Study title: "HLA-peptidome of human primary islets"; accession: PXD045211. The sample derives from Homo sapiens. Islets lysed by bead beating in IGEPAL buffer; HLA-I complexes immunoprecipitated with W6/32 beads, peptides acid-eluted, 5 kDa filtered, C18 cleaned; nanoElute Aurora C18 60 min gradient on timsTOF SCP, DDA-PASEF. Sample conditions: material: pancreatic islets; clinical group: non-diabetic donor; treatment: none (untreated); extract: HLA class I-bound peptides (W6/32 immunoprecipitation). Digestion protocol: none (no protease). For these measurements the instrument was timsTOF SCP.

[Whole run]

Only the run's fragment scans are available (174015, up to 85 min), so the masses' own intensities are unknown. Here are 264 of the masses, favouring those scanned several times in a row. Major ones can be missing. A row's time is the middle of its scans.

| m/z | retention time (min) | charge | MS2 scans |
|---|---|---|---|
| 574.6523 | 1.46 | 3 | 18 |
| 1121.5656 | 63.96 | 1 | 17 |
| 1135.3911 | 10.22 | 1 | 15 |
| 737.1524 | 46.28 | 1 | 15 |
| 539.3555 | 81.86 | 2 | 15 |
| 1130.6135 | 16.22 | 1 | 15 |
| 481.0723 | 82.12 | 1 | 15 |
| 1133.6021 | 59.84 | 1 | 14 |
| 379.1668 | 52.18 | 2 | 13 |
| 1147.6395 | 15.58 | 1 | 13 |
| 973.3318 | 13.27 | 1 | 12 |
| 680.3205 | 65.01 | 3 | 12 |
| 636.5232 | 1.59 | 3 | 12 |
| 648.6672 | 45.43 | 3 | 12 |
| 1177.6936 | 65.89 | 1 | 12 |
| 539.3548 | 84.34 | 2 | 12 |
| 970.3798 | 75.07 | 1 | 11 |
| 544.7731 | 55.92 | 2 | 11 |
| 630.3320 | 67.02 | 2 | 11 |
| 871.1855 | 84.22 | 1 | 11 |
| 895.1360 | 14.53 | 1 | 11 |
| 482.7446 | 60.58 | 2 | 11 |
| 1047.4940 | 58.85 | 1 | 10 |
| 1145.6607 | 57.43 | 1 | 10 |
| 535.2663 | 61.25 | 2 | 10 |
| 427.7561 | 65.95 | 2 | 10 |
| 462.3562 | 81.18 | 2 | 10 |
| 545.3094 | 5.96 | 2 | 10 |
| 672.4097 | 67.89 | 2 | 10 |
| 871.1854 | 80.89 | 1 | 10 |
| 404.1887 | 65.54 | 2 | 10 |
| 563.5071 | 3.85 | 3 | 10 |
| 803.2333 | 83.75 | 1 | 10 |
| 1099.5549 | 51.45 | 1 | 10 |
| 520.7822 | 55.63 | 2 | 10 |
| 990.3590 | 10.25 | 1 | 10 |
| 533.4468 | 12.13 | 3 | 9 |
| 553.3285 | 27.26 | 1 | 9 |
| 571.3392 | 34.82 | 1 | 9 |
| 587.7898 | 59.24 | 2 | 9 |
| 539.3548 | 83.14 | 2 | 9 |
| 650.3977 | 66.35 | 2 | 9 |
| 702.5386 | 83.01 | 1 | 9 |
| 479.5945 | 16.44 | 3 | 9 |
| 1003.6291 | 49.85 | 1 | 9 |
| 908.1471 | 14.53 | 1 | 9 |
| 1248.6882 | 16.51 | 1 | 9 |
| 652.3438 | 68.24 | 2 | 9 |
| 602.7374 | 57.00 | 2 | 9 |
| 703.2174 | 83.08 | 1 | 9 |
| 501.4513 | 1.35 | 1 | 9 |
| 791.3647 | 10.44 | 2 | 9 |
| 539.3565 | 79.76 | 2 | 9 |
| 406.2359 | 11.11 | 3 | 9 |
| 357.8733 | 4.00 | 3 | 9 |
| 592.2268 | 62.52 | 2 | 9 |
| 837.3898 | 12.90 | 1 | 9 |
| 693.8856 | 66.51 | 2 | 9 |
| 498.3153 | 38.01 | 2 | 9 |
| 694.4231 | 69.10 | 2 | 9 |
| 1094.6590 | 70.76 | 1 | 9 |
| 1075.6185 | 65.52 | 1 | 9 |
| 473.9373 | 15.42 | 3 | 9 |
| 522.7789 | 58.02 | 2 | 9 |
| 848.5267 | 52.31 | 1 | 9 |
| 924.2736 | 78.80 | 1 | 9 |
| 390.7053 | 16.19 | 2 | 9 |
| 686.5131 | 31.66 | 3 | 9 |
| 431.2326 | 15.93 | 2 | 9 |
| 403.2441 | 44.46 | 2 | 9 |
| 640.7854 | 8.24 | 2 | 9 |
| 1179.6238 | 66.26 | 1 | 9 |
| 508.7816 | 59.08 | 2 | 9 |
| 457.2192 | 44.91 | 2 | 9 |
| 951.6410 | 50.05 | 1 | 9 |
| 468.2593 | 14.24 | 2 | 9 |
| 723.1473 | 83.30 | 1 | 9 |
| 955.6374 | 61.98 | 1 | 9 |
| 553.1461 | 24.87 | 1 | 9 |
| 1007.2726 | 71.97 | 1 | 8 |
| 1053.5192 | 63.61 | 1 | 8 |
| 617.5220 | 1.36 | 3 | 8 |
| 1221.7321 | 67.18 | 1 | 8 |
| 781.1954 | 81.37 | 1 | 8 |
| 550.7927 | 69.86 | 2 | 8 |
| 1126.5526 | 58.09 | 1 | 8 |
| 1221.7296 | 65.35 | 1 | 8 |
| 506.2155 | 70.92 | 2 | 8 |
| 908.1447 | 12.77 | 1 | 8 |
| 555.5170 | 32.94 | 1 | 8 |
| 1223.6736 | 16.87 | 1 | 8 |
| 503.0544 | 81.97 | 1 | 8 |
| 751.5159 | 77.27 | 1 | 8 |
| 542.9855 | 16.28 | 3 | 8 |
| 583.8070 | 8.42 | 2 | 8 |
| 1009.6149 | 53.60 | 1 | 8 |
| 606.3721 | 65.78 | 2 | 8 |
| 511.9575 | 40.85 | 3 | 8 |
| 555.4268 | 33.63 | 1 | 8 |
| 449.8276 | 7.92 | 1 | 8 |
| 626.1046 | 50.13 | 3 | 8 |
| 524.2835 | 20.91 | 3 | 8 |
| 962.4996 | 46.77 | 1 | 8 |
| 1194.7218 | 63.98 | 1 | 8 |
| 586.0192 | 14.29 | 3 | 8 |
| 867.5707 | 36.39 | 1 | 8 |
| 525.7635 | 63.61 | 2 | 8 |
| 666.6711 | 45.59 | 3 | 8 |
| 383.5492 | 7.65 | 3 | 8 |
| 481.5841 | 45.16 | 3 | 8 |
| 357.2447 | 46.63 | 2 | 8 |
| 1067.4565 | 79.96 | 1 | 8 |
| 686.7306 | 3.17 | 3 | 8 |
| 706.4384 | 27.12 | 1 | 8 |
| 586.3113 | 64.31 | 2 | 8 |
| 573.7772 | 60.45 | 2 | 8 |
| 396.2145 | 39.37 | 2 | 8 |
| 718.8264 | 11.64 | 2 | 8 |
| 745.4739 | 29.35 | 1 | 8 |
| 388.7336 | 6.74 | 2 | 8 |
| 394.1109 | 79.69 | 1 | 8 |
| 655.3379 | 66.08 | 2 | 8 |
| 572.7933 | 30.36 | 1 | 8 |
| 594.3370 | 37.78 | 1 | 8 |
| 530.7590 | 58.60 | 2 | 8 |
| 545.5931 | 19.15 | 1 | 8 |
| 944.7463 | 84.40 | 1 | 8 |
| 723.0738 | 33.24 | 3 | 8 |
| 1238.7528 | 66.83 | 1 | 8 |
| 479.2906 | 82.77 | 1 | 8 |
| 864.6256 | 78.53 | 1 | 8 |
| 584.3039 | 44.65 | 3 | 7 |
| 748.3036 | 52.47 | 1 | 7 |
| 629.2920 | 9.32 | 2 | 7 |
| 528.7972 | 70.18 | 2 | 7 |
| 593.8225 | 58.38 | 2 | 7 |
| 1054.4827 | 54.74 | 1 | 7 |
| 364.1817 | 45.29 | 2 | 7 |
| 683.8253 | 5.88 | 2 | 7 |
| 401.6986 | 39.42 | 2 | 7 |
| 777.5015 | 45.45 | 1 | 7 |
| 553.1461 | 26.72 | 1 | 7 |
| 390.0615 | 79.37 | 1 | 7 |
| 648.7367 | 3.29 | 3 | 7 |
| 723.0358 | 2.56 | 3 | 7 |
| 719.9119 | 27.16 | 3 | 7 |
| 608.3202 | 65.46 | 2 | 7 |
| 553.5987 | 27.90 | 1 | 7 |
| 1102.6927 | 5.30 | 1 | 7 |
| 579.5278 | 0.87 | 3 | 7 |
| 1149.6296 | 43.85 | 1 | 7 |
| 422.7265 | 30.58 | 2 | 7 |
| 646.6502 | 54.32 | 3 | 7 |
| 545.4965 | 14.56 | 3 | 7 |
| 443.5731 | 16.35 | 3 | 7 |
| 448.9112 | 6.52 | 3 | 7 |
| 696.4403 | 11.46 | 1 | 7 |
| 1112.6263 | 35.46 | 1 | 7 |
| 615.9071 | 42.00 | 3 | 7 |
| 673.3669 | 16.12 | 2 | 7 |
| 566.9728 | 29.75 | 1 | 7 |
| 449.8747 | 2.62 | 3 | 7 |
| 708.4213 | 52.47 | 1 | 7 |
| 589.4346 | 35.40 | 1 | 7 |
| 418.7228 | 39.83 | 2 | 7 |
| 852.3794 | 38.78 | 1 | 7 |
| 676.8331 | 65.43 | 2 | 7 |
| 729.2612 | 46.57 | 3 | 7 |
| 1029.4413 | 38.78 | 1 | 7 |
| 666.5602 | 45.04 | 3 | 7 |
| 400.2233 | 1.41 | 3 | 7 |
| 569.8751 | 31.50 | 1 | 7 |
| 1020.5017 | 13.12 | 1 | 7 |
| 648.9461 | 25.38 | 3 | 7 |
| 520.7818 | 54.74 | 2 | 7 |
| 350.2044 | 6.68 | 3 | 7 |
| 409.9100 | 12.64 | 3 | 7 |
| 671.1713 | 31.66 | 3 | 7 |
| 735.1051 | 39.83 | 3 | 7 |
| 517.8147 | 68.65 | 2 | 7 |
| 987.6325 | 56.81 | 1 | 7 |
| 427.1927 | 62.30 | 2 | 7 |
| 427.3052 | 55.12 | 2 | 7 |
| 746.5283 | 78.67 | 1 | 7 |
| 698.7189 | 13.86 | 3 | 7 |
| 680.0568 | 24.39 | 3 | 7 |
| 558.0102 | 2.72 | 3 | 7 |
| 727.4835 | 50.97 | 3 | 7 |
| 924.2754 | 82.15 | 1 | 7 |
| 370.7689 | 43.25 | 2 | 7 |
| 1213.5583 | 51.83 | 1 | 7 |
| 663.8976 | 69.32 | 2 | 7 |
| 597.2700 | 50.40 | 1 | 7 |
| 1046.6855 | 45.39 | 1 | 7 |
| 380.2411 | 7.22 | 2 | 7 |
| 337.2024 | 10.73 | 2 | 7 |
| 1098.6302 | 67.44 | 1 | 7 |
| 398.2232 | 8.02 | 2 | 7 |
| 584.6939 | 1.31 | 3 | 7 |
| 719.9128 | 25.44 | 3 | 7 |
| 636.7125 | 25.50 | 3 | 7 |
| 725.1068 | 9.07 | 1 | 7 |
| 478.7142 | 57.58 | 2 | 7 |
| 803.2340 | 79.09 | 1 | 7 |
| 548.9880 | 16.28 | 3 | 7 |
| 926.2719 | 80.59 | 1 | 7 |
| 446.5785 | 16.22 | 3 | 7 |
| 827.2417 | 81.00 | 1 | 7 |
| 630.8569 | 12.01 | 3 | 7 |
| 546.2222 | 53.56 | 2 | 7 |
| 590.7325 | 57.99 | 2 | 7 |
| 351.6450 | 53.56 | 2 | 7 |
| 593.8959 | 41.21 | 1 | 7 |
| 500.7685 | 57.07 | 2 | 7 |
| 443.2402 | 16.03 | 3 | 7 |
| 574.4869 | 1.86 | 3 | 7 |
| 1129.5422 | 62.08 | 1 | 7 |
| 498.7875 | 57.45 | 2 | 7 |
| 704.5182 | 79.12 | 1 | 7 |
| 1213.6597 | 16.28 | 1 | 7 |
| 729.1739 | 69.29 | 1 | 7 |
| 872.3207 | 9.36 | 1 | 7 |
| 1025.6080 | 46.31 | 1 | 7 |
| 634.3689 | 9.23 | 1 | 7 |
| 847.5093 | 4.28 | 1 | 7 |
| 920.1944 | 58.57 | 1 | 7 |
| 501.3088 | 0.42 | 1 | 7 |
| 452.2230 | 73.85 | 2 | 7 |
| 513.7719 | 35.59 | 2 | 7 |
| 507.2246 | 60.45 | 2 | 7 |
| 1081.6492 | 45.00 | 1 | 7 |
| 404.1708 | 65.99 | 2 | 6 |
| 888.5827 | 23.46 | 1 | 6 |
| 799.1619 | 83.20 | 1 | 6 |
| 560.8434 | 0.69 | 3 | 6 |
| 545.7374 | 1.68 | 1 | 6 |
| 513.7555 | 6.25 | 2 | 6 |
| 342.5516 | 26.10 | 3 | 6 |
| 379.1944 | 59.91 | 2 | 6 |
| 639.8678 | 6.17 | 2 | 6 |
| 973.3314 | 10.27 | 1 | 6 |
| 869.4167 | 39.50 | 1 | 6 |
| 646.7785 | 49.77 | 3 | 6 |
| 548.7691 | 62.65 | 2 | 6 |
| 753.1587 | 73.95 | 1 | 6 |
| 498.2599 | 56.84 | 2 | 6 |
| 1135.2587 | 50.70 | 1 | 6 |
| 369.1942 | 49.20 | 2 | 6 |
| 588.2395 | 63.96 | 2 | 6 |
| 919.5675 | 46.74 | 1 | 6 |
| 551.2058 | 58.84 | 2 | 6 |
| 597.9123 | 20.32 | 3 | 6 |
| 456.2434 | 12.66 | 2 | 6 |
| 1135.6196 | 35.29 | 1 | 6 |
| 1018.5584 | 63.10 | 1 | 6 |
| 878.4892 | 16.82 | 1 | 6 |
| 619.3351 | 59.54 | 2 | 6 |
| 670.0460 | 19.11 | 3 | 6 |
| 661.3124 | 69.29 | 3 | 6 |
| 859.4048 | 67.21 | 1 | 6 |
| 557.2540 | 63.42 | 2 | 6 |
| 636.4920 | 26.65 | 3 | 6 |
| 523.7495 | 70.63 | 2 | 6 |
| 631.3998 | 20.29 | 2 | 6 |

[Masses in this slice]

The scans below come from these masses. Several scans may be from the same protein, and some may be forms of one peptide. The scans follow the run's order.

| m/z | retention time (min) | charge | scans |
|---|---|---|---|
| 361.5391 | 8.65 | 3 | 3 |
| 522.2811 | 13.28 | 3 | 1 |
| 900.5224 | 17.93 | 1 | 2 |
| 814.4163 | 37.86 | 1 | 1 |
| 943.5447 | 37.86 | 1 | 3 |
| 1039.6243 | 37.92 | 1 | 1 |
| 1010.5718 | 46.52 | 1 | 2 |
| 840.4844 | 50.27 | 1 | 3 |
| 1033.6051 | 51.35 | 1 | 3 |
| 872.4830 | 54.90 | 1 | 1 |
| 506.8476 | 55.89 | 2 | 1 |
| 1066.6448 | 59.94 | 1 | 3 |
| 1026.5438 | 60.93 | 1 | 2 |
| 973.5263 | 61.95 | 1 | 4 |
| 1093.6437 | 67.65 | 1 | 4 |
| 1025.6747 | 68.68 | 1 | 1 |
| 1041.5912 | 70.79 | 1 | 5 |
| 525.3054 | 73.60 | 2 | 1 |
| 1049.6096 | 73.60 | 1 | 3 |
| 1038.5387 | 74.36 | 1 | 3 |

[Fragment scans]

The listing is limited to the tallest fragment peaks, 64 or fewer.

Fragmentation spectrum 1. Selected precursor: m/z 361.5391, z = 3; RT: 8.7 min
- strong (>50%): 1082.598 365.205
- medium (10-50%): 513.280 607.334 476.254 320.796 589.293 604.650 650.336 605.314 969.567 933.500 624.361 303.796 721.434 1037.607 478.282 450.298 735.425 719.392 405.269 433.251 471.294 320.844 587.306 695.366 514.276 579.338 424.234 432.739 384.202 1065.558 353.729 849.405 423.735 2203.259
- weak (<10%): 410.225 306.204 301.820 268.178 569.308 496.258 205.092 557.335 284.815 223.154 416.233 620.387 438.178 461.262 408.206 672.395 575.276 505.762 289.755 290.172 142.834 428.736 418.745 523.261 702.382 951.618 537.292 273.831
Top candidate: RAHLEKESI - high, 95%
Peak labels: 605.31 y5 | 365.21 b3 | 478.28 b4 | 607.33 b5 | 735.43 b6 | 432.74 b7^2+ | 587.31 y5-H2O | 461.26 b4-NH3 | 423.74 b7-H2O^2+ | 933.50 b8-H2O | 450.30 a4 | 579.34 a5 | 1082.60 precursor

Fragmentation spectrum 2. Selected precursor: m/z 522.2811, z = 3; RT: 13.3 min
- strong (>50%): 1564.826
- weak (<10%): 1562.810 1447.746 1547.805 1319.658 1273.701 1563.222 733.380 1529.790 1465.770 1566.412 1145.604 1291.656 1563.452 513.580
Top candidate: YQKYHDRTNLKV - high, 90%
Peak labels: 1145.60 y9 | 1273.70 y10 | 1319.66 b10 | 1447.75 b11 | 1291.66 a10 | 1564.83 precursor

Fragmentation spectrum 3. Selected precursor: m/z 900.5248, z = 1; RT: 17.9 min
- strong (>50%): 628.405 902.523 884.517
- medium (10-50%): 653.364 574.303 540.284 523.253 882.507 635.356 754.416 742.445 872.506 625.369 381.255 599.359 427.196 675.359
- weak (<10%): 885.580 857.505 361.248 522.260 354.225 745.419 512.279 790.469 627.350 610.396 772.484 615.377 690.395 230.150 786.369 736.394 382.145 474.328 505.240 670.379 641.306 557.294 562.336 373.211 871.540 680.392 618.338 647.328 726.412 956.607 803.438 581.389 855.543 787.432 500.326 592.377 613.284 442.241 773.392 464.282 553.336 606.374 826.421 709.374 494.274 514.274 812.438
Top candidate: GTNPGIITK - high, 90%
Peak labels: 361.25 y3 | 474.33 y4 | 628.41 y6 | 742.45 y7 | 427.20 b5 | 540.28 b6 | 653.36 b7 | 754.42 b8 | 230.15 y2-H2O | 610.40 y6-H2O | 522.26 b6-H2O | 523.25 b6-NH3 | 635.36 b7-H2O | 736.39 b8-H2O | 512.28 a6 | 625.37 a7 | 726.41 a8 | 882.51 precursor-H2O | 381.26 int. PGII

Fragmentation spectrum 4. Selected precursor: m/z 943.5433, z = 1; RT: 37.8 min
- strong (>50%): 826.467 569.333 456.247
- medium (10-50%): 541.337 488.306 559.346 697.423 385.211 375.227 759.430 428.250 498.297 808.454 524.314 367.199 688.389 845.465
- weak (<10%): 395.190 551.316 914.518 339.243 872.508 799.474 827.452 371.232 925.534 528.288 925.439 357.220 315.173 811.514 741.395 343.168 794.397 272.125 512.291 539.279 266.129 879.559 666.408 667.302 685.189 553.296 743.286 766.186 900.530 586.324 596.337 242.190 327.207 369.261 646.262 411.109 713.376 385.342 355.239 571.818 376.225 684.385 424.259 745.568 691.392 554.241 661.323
Top candidate: ALAEALKEV - very high, 99%
Peak labels: 375.23 y3 | 488.31 y4 | 559.35 y5 | 688.39 y6 | 759.43 y7 | 872.51 y8 | 385.21 b4 | 456.25 b5 | 569.33 b6 | 697.42 b7 | 826.47 b8 | 357.22 y3-H2O | 541.34 y5-H2O | 367.20 b4-H2O | 551.32 b6-H2O | 808.45 b8-H2O | 428.25 a5 | 925.53 precursor-H2O | 242.19 int. LK | 272.13 int. AEA | 371.23 int. LKE | 376.23 y3 isotope

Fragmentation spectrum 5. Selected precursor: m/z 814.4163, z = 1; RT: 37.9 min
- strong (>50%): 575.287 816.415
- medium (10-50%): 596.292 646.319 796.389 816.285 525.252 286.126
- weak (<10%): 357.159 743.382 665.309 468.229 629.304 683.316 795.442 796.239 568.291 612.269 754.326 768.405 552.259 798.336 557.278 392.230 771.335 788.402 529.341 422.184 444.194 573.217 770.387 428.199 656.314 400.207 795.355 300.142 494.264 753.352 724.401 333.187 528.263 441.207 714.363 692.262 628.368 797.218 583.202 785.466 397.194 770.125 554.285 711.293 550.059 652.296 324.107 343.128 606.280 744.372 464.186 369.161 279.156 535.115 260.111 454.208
Top candidate: APAPMGASL - very high, 99%
Peak labels: 575.29 y6 | 646.32 y7 | 743.38 y8 | 468.23 b5 | 525.25 b6 | 596.29 b7 | 683.32 b8 | 557.28 y6-H2O | 665.31 b8-H2O | 568.29 a7 | 796.39 precursor-H2O | 260.11 int. MGA | 286.13 int. PMG | 300.14 int. APM | 357.16 int. APMG | 397.19 int. PAPM | 444.19 int. PMGAS | 454.21 int. PAPMG

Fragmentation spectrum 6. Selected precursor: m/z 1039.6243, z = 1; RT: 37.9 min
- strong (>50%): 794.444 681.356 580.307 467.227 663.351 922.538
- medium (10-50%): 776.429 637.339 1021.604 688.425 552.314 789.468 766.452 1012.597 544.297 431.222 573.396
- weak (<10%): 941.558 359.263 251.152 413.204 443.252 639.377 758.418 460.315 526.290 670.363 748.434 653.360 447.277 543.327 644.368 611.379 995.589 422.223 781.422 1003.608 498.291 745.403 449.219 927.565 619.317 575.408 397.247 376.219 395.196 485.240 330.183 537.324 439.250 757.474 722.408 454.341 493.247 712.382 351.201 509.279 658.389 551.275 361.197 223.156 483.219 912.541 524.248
Top candidate: HLTDITLKV - very high, 99%
Peak labels: 359.26 y3 | 460.32 y4 | 573.40 y5 | 688.43 y6 | 789.47 y7 | 251.15 b2 | 467.23 b4 | 580.31 b5 | 681.36 b6 | 794.44 b7 | 922.54 b8 | 449.22 b4-H2O | 663.35 b6-H2O | 776.43 b7-H2O | 223.16 a2 | 552.31 a5 | 653.36 a6 | 766.45 a7 | 1021.60 precursor-H2O | 443.25 int. LTDI

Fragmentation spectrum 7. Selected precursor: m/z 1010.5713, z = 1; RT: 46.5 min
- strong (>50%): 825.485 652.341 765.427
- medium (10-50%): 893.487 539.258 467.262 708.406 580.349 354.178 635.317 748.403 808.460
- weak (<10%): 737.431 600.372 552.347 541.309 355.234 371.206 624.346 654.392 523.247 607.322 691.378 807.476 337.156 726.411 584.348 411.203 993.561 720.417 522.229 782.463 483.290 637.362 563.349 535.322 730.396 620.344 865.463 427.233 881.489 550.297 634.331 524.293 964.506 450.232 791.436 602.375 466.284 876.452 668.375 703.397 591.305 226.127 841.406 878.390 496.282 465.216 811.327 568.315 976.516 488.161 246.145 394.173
Top candidate: GQPQQLLQV - very high, 99%
Peak labels: 246.15 y2 | 600.37 y5 | 825.49 y7 | 411.20 b4 | 539.26 b5 | 652.34 b6 | 765.43 b7 | 893.49 b8 | 808.46 y7-NH3 | 394.17 b4-NH3 | 522.23 b5-NH3 | 634.33 b6-H2O | 635.32 b6-NH3 | 748.40 b7-NH3 | 876.45 b8-NH3 | 624.35 a6 | 737.43 a7 | 354.18 int. QPQ | 355.23 int. QLL | 467.26 int. PQQL | 483.29 int. QQLL | 580.35 int. PQQLL | 708.41 int. PQQLLQ

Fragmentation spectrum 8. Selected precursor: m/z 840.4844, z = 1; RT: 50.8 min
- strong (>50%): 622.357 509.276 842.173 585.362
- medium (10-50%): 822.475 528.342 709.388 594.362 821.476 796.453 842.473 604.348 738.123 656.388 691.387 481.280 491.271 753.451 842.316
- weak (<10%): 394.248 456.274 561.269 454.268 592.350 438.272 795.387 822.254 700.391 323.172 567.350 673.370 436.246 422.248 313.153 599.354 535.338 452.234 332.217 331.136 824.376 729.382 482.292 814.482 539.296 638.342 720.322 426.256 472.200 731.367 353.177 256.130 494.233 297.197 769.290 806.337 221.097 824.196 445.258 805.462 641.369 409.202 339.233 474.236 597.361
Top candidate: SPAGPVLSI - very high, 99%
Peak labels: 332.22 y3 | 528.34 y5 | 585.36 y6 | 656.39 y7 | 753.45 y8 | 256.13 b3 | 313.15 b4 | 509.28 b6 | 622.36 b7 | 709.39 b8 | 567.35 y6-H2O | 491.27 b6-H2O | 604.35 b7-H2O | 691.39 b8-H2O | 481.28 a6 | 594.36 a7 | 822.48 precursor-H2O | 323.17 int. PAGP | 482.29 a6 isotope

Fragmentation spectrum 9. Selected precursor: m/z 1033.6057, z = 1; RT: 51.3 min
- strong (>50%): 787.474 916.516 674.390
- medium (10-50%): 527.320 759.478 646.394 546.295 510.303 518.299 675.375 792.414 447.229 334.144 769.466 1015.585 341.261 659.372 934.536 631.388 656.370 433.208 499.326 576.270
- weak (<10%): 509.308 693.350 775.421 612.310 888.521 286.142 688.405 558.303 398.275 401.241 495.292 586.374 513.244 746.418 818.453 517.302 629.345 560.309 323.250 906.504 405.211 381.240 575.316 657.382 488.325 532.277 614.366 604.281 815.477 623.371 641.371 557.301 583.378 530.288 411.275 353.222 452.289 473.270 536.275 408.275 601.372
Top candidate: KLVGEFLEV - very high, 99%
Peak labels: 693.35 y6 | 792.41 y7 | 341.26 b3 | 398.28 b4 | 527.32 b5 | 674.39 b6 | 787.47 b7 | 916.52 b8 | 509.31 b5-H2O | 656.37 b6-H2O | 769.47 b7-H2O | 499.33 a5 | 646.39 a6 | 759.48 a7 | 888.52 a8 | 1015.59 precursor-H2O | 286.14 int. VGE | 334.14 int. GEF | 433.21 int. VGEF | 447.23 int. GEFL | 657.38 b6-H2O isotope

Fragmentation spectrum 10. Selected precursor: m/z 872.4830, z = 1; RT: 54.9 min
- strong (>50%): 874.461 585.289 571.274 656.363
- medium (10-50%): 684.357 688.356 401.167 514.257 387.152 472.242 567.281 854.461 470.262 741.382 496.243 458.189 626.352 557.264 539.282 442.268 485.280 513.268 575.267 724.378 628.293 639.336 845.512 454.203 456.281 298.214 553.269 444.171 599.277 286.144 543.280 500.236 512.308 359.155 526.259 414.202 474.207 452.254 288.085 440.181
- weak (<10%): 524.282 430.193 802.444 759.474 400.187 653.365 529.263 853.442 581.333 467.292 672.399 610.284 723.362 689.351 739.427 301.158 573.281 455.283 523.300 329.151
Top candidate: ALIGDDVGL - very high, 98%
Peak labels: 575.27 y6 | 688.36 y7 | 298.21 b3 | 470.26 b5 | 585.29 b6 | 684.36 b7 | 741.38 b8 | 500.24 y5-H2O | 557.26 y6-H2O | 452.25 b5-H2O | 567.28 b6-H2O | 723.36 b8-H2O | 442.27 a5 | 656.36 a7 | 854.46 precursor-H2O | 286.14 int. IGD | 288.09 int. GDD | 387.15 int. GDDV | 401.17 int. IGDD | 689.35 y7 isotope

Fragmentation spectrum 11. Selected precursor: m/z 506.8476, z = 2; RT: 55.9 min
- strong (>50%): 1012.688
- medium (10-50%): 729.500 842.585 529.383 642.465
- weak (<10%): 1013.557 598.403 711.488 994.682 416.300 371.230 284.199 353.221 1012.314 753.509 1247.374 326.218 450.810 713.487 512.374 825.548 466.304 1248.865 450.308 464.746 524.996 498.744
Top candidate: GLLSILRKL - very high, 99%
Peak labels: 416.30 y3 | 529.38 y4 | 642.47 y5 | 729.50 y6 | 842.59 y7 | 284.20 b3 | 371.23 b4 | 711.49 y6-H2O | 353.22 b4-H2O | 466.30 b5-H2O | 1012.69 precursor

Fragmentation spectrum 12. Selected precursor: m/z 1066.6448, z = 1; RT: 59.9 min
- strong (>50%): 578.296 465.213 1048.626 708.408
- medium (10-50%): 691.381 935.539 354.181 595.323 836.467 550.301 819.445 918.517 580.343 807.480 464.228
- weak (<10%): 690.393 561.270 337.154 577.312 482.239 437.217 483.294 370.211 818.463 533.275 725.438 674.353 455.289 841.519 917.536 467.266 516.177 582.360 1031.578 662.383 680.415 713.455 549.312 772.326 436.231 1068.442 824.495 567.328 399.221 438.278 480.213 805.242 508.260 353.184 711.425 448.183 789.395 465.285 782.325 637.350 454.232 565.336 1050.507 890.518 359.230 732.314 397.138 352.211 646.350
Top candidate: QPQQLLQVL - very high, 99%
Peak labels: 359.23 y3 | 713.46 y6 | 841.52 y7 | 354.18 b3 | 482.24 b4 | 595.32 b5 | 708.41 b6 | 836.47 b7 | 935.54 b8 | 455.29 y4-NH3 | 824.50 y7-NH3 | 464.23 b4-H2O | 465.21 b4-NH3 | 577.31 b5-H2O | 578.30 b5-NH3 | 690.39 b6-H2O | 691.38 b6-NH3 | 818.46 b7-H2O | 819.45 b7-NH3 | 918.52 b8-NH3 | 567.33 a5 | 680.42 a6 | 1048.63 precursor-H2O | 370.21 int. QQL | 467.27 int. PQQL | 483.29 int. QQLL | 580.34 int. PQQLL

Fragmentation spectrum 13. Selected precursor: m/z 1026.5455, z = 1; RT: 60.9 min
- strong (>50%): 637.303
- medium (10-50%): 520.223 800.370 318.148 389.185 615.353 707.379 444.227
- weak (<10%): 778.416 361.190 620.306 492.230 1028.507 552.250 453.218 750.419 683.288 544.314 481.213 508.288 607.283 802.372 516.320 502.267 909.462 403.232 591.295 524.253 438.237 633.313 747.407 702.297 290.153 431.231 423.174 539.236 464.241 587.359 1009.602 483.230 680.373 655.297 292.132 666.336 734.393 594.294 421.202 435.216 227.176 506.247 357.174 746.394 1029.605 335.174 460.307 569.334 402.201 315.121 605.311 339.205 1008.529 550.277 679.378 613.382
Top candidate: LLYPGYAMV - very high, 99%
Peak labels: 483.23 y4 | 637.30 y6 | 800.37 y7 | 227.18 b2 | 544.31 b5 | 707.38 b6 | 778.42 b7 | 909.46 b8 | 516.32 a5 | 679.38 a6 | 750.42 a7 | 1008.53 precursor-H2O | 292.13 int. GYA | 318.15 int. YPG | 389.19 int. PGYA | 423.17 int. GYAM | 431.23 int. LYPG | 481.21 int. YPGY | 520.22 int. PGYAM

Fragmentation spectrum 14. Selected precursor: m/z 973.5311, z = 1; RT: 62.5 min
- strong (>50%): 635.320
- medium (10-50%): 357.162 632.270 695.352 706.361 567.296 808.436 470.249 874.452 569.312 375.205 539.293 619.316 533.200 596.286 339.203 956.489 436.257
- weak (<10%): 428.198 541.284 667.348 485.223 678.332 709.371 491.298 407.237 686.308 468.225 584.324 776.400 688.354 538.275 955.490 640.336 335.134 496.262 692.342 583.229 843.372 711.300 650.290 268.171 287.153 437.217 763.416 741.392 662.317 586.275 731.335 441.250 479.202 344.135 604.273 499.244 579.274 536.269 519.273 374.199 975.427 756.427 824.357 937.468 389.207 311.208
Top candidate: VPAAPMQLF - very high, 99%
Peak labels: 407.24 y3 | 538.28 y4 | 635.32 y5 | 706.36 y6 | 874.45 y8 | 268.17 b3 | 339.20 b4 | 436.26 b5 | 567.30 b6 | 695.35 b7 | 808.44 b8 | 678.33 b7-NH3 | 311.21 a4 | 955.49 precursor-H2O | 956.49 precursor-NH3 | 357.16 int. PMQ | 428.20 int. APMQ | 468.23 int. PAAPM | 470.25 int. PMQL | 596.29 int. PAAPMQ

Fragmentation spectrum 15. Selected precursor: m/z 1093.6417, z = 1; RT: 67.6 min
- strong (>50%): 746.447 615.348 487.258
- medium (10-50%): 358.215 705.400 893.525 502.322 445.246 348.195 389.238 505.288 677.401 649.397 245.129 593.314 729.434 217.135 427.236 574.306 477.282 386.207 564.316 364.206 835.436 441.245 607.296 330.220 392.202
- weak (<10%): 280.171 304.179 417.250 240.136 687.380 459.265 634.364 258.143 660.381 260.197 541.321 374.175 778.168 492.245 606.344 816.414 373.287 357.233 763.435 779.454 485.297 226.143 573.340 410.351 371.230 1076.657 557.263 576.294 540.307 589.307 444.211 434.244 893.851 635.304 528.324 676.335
Top candidate: SLFPFIEKL - very high, 99%
Peak labels: 260.20 y2 | 389.24 y3 | 502.32 y4 | 649.40 y5 | 746.45 y6 | 893.53 y7 | 348.20 b3 | 445.25 b4 | 705.40 b6 | 371.23 y3-H2O | 485.30 y4-NH3 | 729.43 y6-NH3 | 427.24 b4-H2O | 574.31 b5-H2O | 687.38 b6-H2O | 816.41 b7-H2O | 417.25 a4 | 677.40 a6 | 358.22 int. LFP | 392.20 int. FPF | 487.26 int. PFIE | 505.29 int. LFPF | 615.35 int. PFIEK

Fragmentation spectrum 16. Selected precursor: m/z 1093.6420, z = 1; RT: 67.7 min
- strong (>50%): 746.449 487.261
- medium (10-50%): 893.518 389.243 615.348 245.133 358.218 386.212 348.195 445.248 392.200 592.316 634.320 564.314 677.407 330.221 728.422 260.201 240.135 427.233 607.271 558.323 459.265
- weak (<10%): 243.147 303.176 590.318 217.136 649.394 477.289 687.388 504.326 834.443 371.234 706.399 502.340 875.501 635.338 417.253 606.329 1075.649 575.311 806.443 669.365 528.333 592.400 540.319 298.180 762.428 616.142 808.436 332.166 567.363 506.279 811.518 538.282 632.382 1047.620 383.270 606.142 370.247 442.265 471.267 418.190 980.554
The same precursor as scan 15 and at about the same time. Recurring here: scan 15's b3, b4, y2, y3, y5, y6 and y7.
Top candidate: SLFPFIEKL - very high, 99%
Peak labels: 260.20 y2 | 389.24 y3 | 649.39 y5 | 746.45 y6 | 893.52 y7 | 348.20 b3 | 445.25 b4 | 592.32 b5 | 834.44 b7 | 371.23 y3-H2O | 875.50 y7-H2O | 427.23 b4-H2O | 687.39 b6-H2O | 417.25 a4 | 564.31 a5 | 806.44 a7 | 358.22 int. LFP | 392.20 int. FPF | 487.26 int. PFIE | 615.35 int. PFIEK

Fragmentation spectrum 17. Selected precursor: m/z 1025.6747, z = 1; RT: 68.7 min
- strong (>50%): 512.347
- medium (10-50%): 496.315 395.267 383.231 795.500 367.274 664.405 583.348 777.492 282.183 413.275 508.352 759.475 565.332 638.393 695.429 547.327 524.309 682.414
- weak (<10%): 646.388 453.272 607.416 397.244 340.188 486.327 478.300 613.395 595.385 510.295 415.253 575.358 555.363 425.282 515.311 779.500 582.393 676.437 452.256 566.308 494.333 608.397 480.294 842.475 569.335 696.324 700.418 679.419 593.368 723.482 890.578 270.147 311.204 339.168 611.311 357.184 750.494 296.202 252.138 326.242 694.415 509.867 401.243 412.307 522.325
Top candidate: ILVSTPALLV - very high, 99%
Peak labels: 512.35 y5 | 613.40 y6 | 700.42 y7 | 326.24 b3 | 413.28 b4 | 682.41 b7 | 795.50 b8 | 595.39 y6-H2O | 496.32 b5-H2O | 593.37 b6-H2O | 664.41 b7-H2O | 777.49 b8-H2O | 890.58 b9-H2O | 252.14 int. TPA-H2O | 270.15 int. TPA | 282.18 int. PAL | 383.23 int. TPAL | 395.27 int. PALL | 401.24 int. LVST

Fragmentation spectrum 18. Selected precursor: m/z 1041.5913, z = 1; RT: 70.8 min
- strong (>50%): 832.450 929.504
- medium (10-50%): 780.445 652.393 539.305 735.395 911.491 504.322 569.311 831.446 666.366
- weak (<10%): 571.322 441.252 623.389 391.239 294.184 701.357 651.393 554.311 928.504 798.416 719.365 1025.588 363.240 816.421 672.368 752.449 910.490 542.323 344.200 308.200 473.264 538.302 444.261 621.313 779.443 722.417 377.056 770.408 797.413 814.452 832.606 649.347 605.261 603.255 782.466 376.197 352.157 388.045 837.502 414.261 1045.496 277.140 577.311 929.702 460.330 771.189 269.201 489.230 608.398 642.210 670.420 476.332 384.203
Top candidate: LPPPVFQML - high, 90%
Peak labels: 831.45 y7 | 928.50 y8 | 308.20 b3 | 504.32 b5 | 651.39 b6 | 779.44 b7 | 910.49 b8 | 911.49 y8-NH3 | 476.33 a5 | 623.39 a6

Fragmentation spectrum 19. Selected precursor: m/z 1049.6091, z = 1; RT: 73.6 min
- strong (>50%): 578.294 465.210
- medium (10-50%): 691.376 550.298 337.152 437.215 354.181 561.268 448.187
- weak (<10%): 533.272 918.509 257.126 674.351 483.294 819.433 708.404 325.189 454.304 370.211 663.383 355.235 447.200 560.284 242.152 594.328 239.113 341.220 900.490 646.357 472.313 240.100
Compared with scan 12, the neutral mass is about 17.04 Da lighter. Moved by the same mass: scan 12's b3 to 337.15, b4 to 465.21, b5 to 578.29, b6 to 691.38, b7 to 819.43.
Top candidate: (pyro)-QPQQLLQVL - very high, 99%
Peak labels: 472.31 y4 | 337.15 b3 | 465.21 b4 | 578.29 b5 | 691.38 b6 | 819.43 b7 | 918.51 b8 | 341.22 y3-H2O | 454.30 y4-H2O | 447.20 b4-H2O | 448.19 b4-NH3 | 560.28 b5-H2O | 561.27 b5-NH3 | 674.35 b6-NH3 | 900.49 b8-H2O | 437.22 a4 | 550.30 a5 | 663.38 a6 | 242.15 int. QL | 257.13 int. QQ | 354.18 int. PQQ | 355.24 int. QLL | 370.21 int. QQL | 483.29 int. QQLL | 708.40 int. PQQLLQ

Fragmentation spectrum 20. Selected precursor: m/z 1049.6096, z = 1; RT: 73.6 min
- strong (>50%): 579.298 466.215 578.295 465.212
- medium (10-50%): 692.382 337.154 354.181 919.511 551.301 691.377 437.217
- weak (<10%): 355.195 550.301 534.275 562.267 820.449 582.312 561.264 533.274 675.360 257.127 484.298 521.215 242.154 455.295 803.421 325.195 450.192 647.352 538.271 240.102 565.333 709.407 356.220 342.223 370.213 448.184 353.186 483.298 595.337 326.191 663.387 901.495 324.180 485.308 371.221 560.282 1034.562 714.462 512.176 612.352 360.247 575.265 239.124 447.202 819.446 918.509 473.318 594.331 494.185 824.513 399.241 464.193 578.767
The same precursor as scan 19 and at about the same time. The peaks in common include that scan's b3, b4, b5, b6, b7 and b8.
Top candidate: (pyro)-QPQQLLQVL - very high, 99%
Peak labels: 337.15 b3 | 465.21 b4 | 578.30 b5 | 691.38 b6 | 819.45 b7 | 918.51 b8 | 455.30 y4-NH3 | 447.20 b4-H2O | 448.18 b4-NH3 | 560.28 b5-H2O | 561.26 b5-NH3 | 901.50 b8-NH3 | 437.22 a4 | 550.30 a5 | 663.39 a6 | 354.18 int. PQQ | 370.21 int. QQL | 483.30 int. QQLL

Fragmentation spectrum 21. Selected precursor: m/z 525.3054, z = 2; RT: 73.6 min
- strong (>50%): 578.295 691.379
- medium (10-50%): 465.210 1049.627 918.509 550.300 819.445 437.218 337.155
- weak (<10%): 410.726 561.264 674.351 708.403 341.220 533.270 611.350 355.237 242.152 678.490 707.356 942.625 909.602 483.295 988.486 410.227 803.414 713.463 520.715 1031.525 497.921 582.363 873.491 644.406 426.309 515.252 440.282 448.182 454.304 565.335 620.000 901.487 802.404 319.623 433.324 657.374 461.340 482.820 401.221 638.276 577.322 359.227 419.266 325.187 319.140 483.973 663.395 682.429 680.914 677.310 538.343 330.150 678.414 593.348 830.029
Same neutral mass as scan 19, in a different charge state and at about the same time. Recurring here: that scan's b3, b4, b5, b6, b7 and b8.
Top candidate: (pyro)-QPQQLLQVL - very high, 99%
Peak labels: 359.23 y3 | 713.46 y6 | 337.16 b3 | 465.21 b4 | 578.30 b5 | 691.38 b6 | 819.45 b7 | 918.51 b8 | 341.22 y3-H2O | 454.30 y4-H2O | 319.14 b3-H2O | 448.18 b4-NH3 | 561.26 b5-NH3 | 674.35 b6-NH3 | 802.40 b7-NH3 | 901.49 b8-NH3 | 437.22 a4 | 550.30 a5 | 663.40 a6 | 242.15 int. QL | 355.24 int. QLL | 483.30 int. QQLL | 708.40 int. PQQLLQ

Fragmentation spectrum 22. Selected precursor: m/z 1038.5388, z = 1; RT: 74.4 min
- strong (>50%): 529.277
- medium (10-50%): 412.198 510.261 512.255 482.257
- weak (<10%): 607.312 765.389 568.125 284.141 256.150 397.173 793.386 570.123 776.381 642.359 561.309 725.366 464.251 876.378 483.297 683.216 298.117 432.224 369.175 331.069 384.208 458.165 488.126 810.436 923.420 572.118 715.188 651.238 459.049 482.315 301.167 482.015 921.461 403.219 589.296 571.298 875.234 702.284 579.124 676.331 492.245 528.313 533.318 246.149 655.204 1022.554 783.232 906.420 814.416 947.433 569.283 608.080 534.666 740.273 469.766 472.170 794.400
Top candidate: (pyro)-QLGDLPWQV - very high, 99%
Peak labels: 246.15 y2 | 432.22 y3 | 529.28 y4 | 642.36 y5 | 814.42 y7 | 397.17 b4 | 510.26 b5 | 607.31 b6 | 793.39 b7 | 921.46 b8 | 512.26 y4-NH3 | 492.25 b5-H2O | 589.30 b6-H2O | 776.38 b7-NH3 | 369.18 a4 | 482.26 a5 | 765.39 a7 | 256.15 int. PW-CO | 284.14 int. PW | 412.20 int. PWQ | 794.40 b7 isotope

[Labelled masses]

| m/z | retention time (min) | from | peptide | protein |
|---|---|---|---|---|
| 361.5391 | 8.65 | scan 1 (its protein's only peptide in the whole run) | RAHLEKESI | ALG5 (rests on one peptide) |
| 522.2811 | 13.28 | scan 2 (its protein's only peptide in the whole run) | YQKYHDRTNLKV | MRPL35 (rests on one peptide) |
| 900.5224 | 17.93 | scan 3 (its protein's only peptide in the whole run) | GTNPGIITK | ZDHHC4 (rests on one peptide) |
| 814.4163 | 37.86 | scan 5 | APAPMGASL | FBLIM1 |
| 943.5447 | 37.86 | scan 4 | ALAEALKEV | SHQ1 |
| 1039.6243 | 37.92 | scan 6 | HLTDITLKV | KARS1 |
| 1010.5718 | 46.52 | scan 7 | GQPQQLLQV | TOMM20 |
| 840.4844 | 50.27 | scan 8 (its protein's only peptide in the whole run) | SPAGPVLSI | PABPC4 (rests on one peptide) |
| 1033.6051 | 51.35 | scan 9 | KLVGEFLEV | KARS1 |
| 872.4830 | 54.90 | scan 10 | ALIGDDVGL | NCBP3 |
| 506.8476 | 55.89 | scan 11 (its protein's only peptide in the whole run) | GLLSILRKL | ARL3 (rests on one peptide) |
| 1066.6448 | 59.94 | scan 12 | QPQQLLQVL | TOMM20 |
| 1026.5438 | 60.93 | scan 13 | LLYPGYAMV | GJB1 |
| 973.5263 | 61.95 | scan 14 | VPAAPMQLF | FBLIM1 |
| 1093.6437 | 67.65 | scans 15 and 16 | SLFPFIEKL | ASAP3 |
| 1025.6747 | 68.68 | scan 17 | ILVSTPALLV | GJB1 |
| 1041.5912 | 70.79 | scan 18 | LPPPVFQML | TOMM20 |
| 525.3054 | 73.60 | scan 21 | (pyro)-QPQQLLQVL | TOMM20 |
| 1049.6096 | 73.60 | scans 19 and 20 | (pyro)-QPQQLLQVL | TOMM20 |
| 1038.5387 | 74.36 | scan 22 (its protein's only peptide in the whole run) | (pyro)-QLGDLPWQV | CFI (rests on one peptide) |

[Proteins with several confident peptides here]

- Scans 5 and 14: 2 peptides of Filamin-binding LIM protein 1 (FBLIM1, Q8WUP2). These scans cover residues 73-81 and 121-129 of its 373 residues.
- Scans 6 and 9: 2 peptides of Lysine--tRNA ligase (KARS1, Q15046). These scans cover residues 120-128 and 446-454 of its 597 residues.
- Scans 7, 12, 18, 19, 20 and 21: 3 peptides of Mitochondrial import receptor subunit TOM20 homolog (TOMM20, Q15388). These scans cover residues 101-110 and 114-122 of its 145 residues.
- Scans 13 and 17: 2 peptides of Gap junction beta-1 protein (GJB1, P08034). These scans cover residues 82-91 and 155-163 of its 283 residues.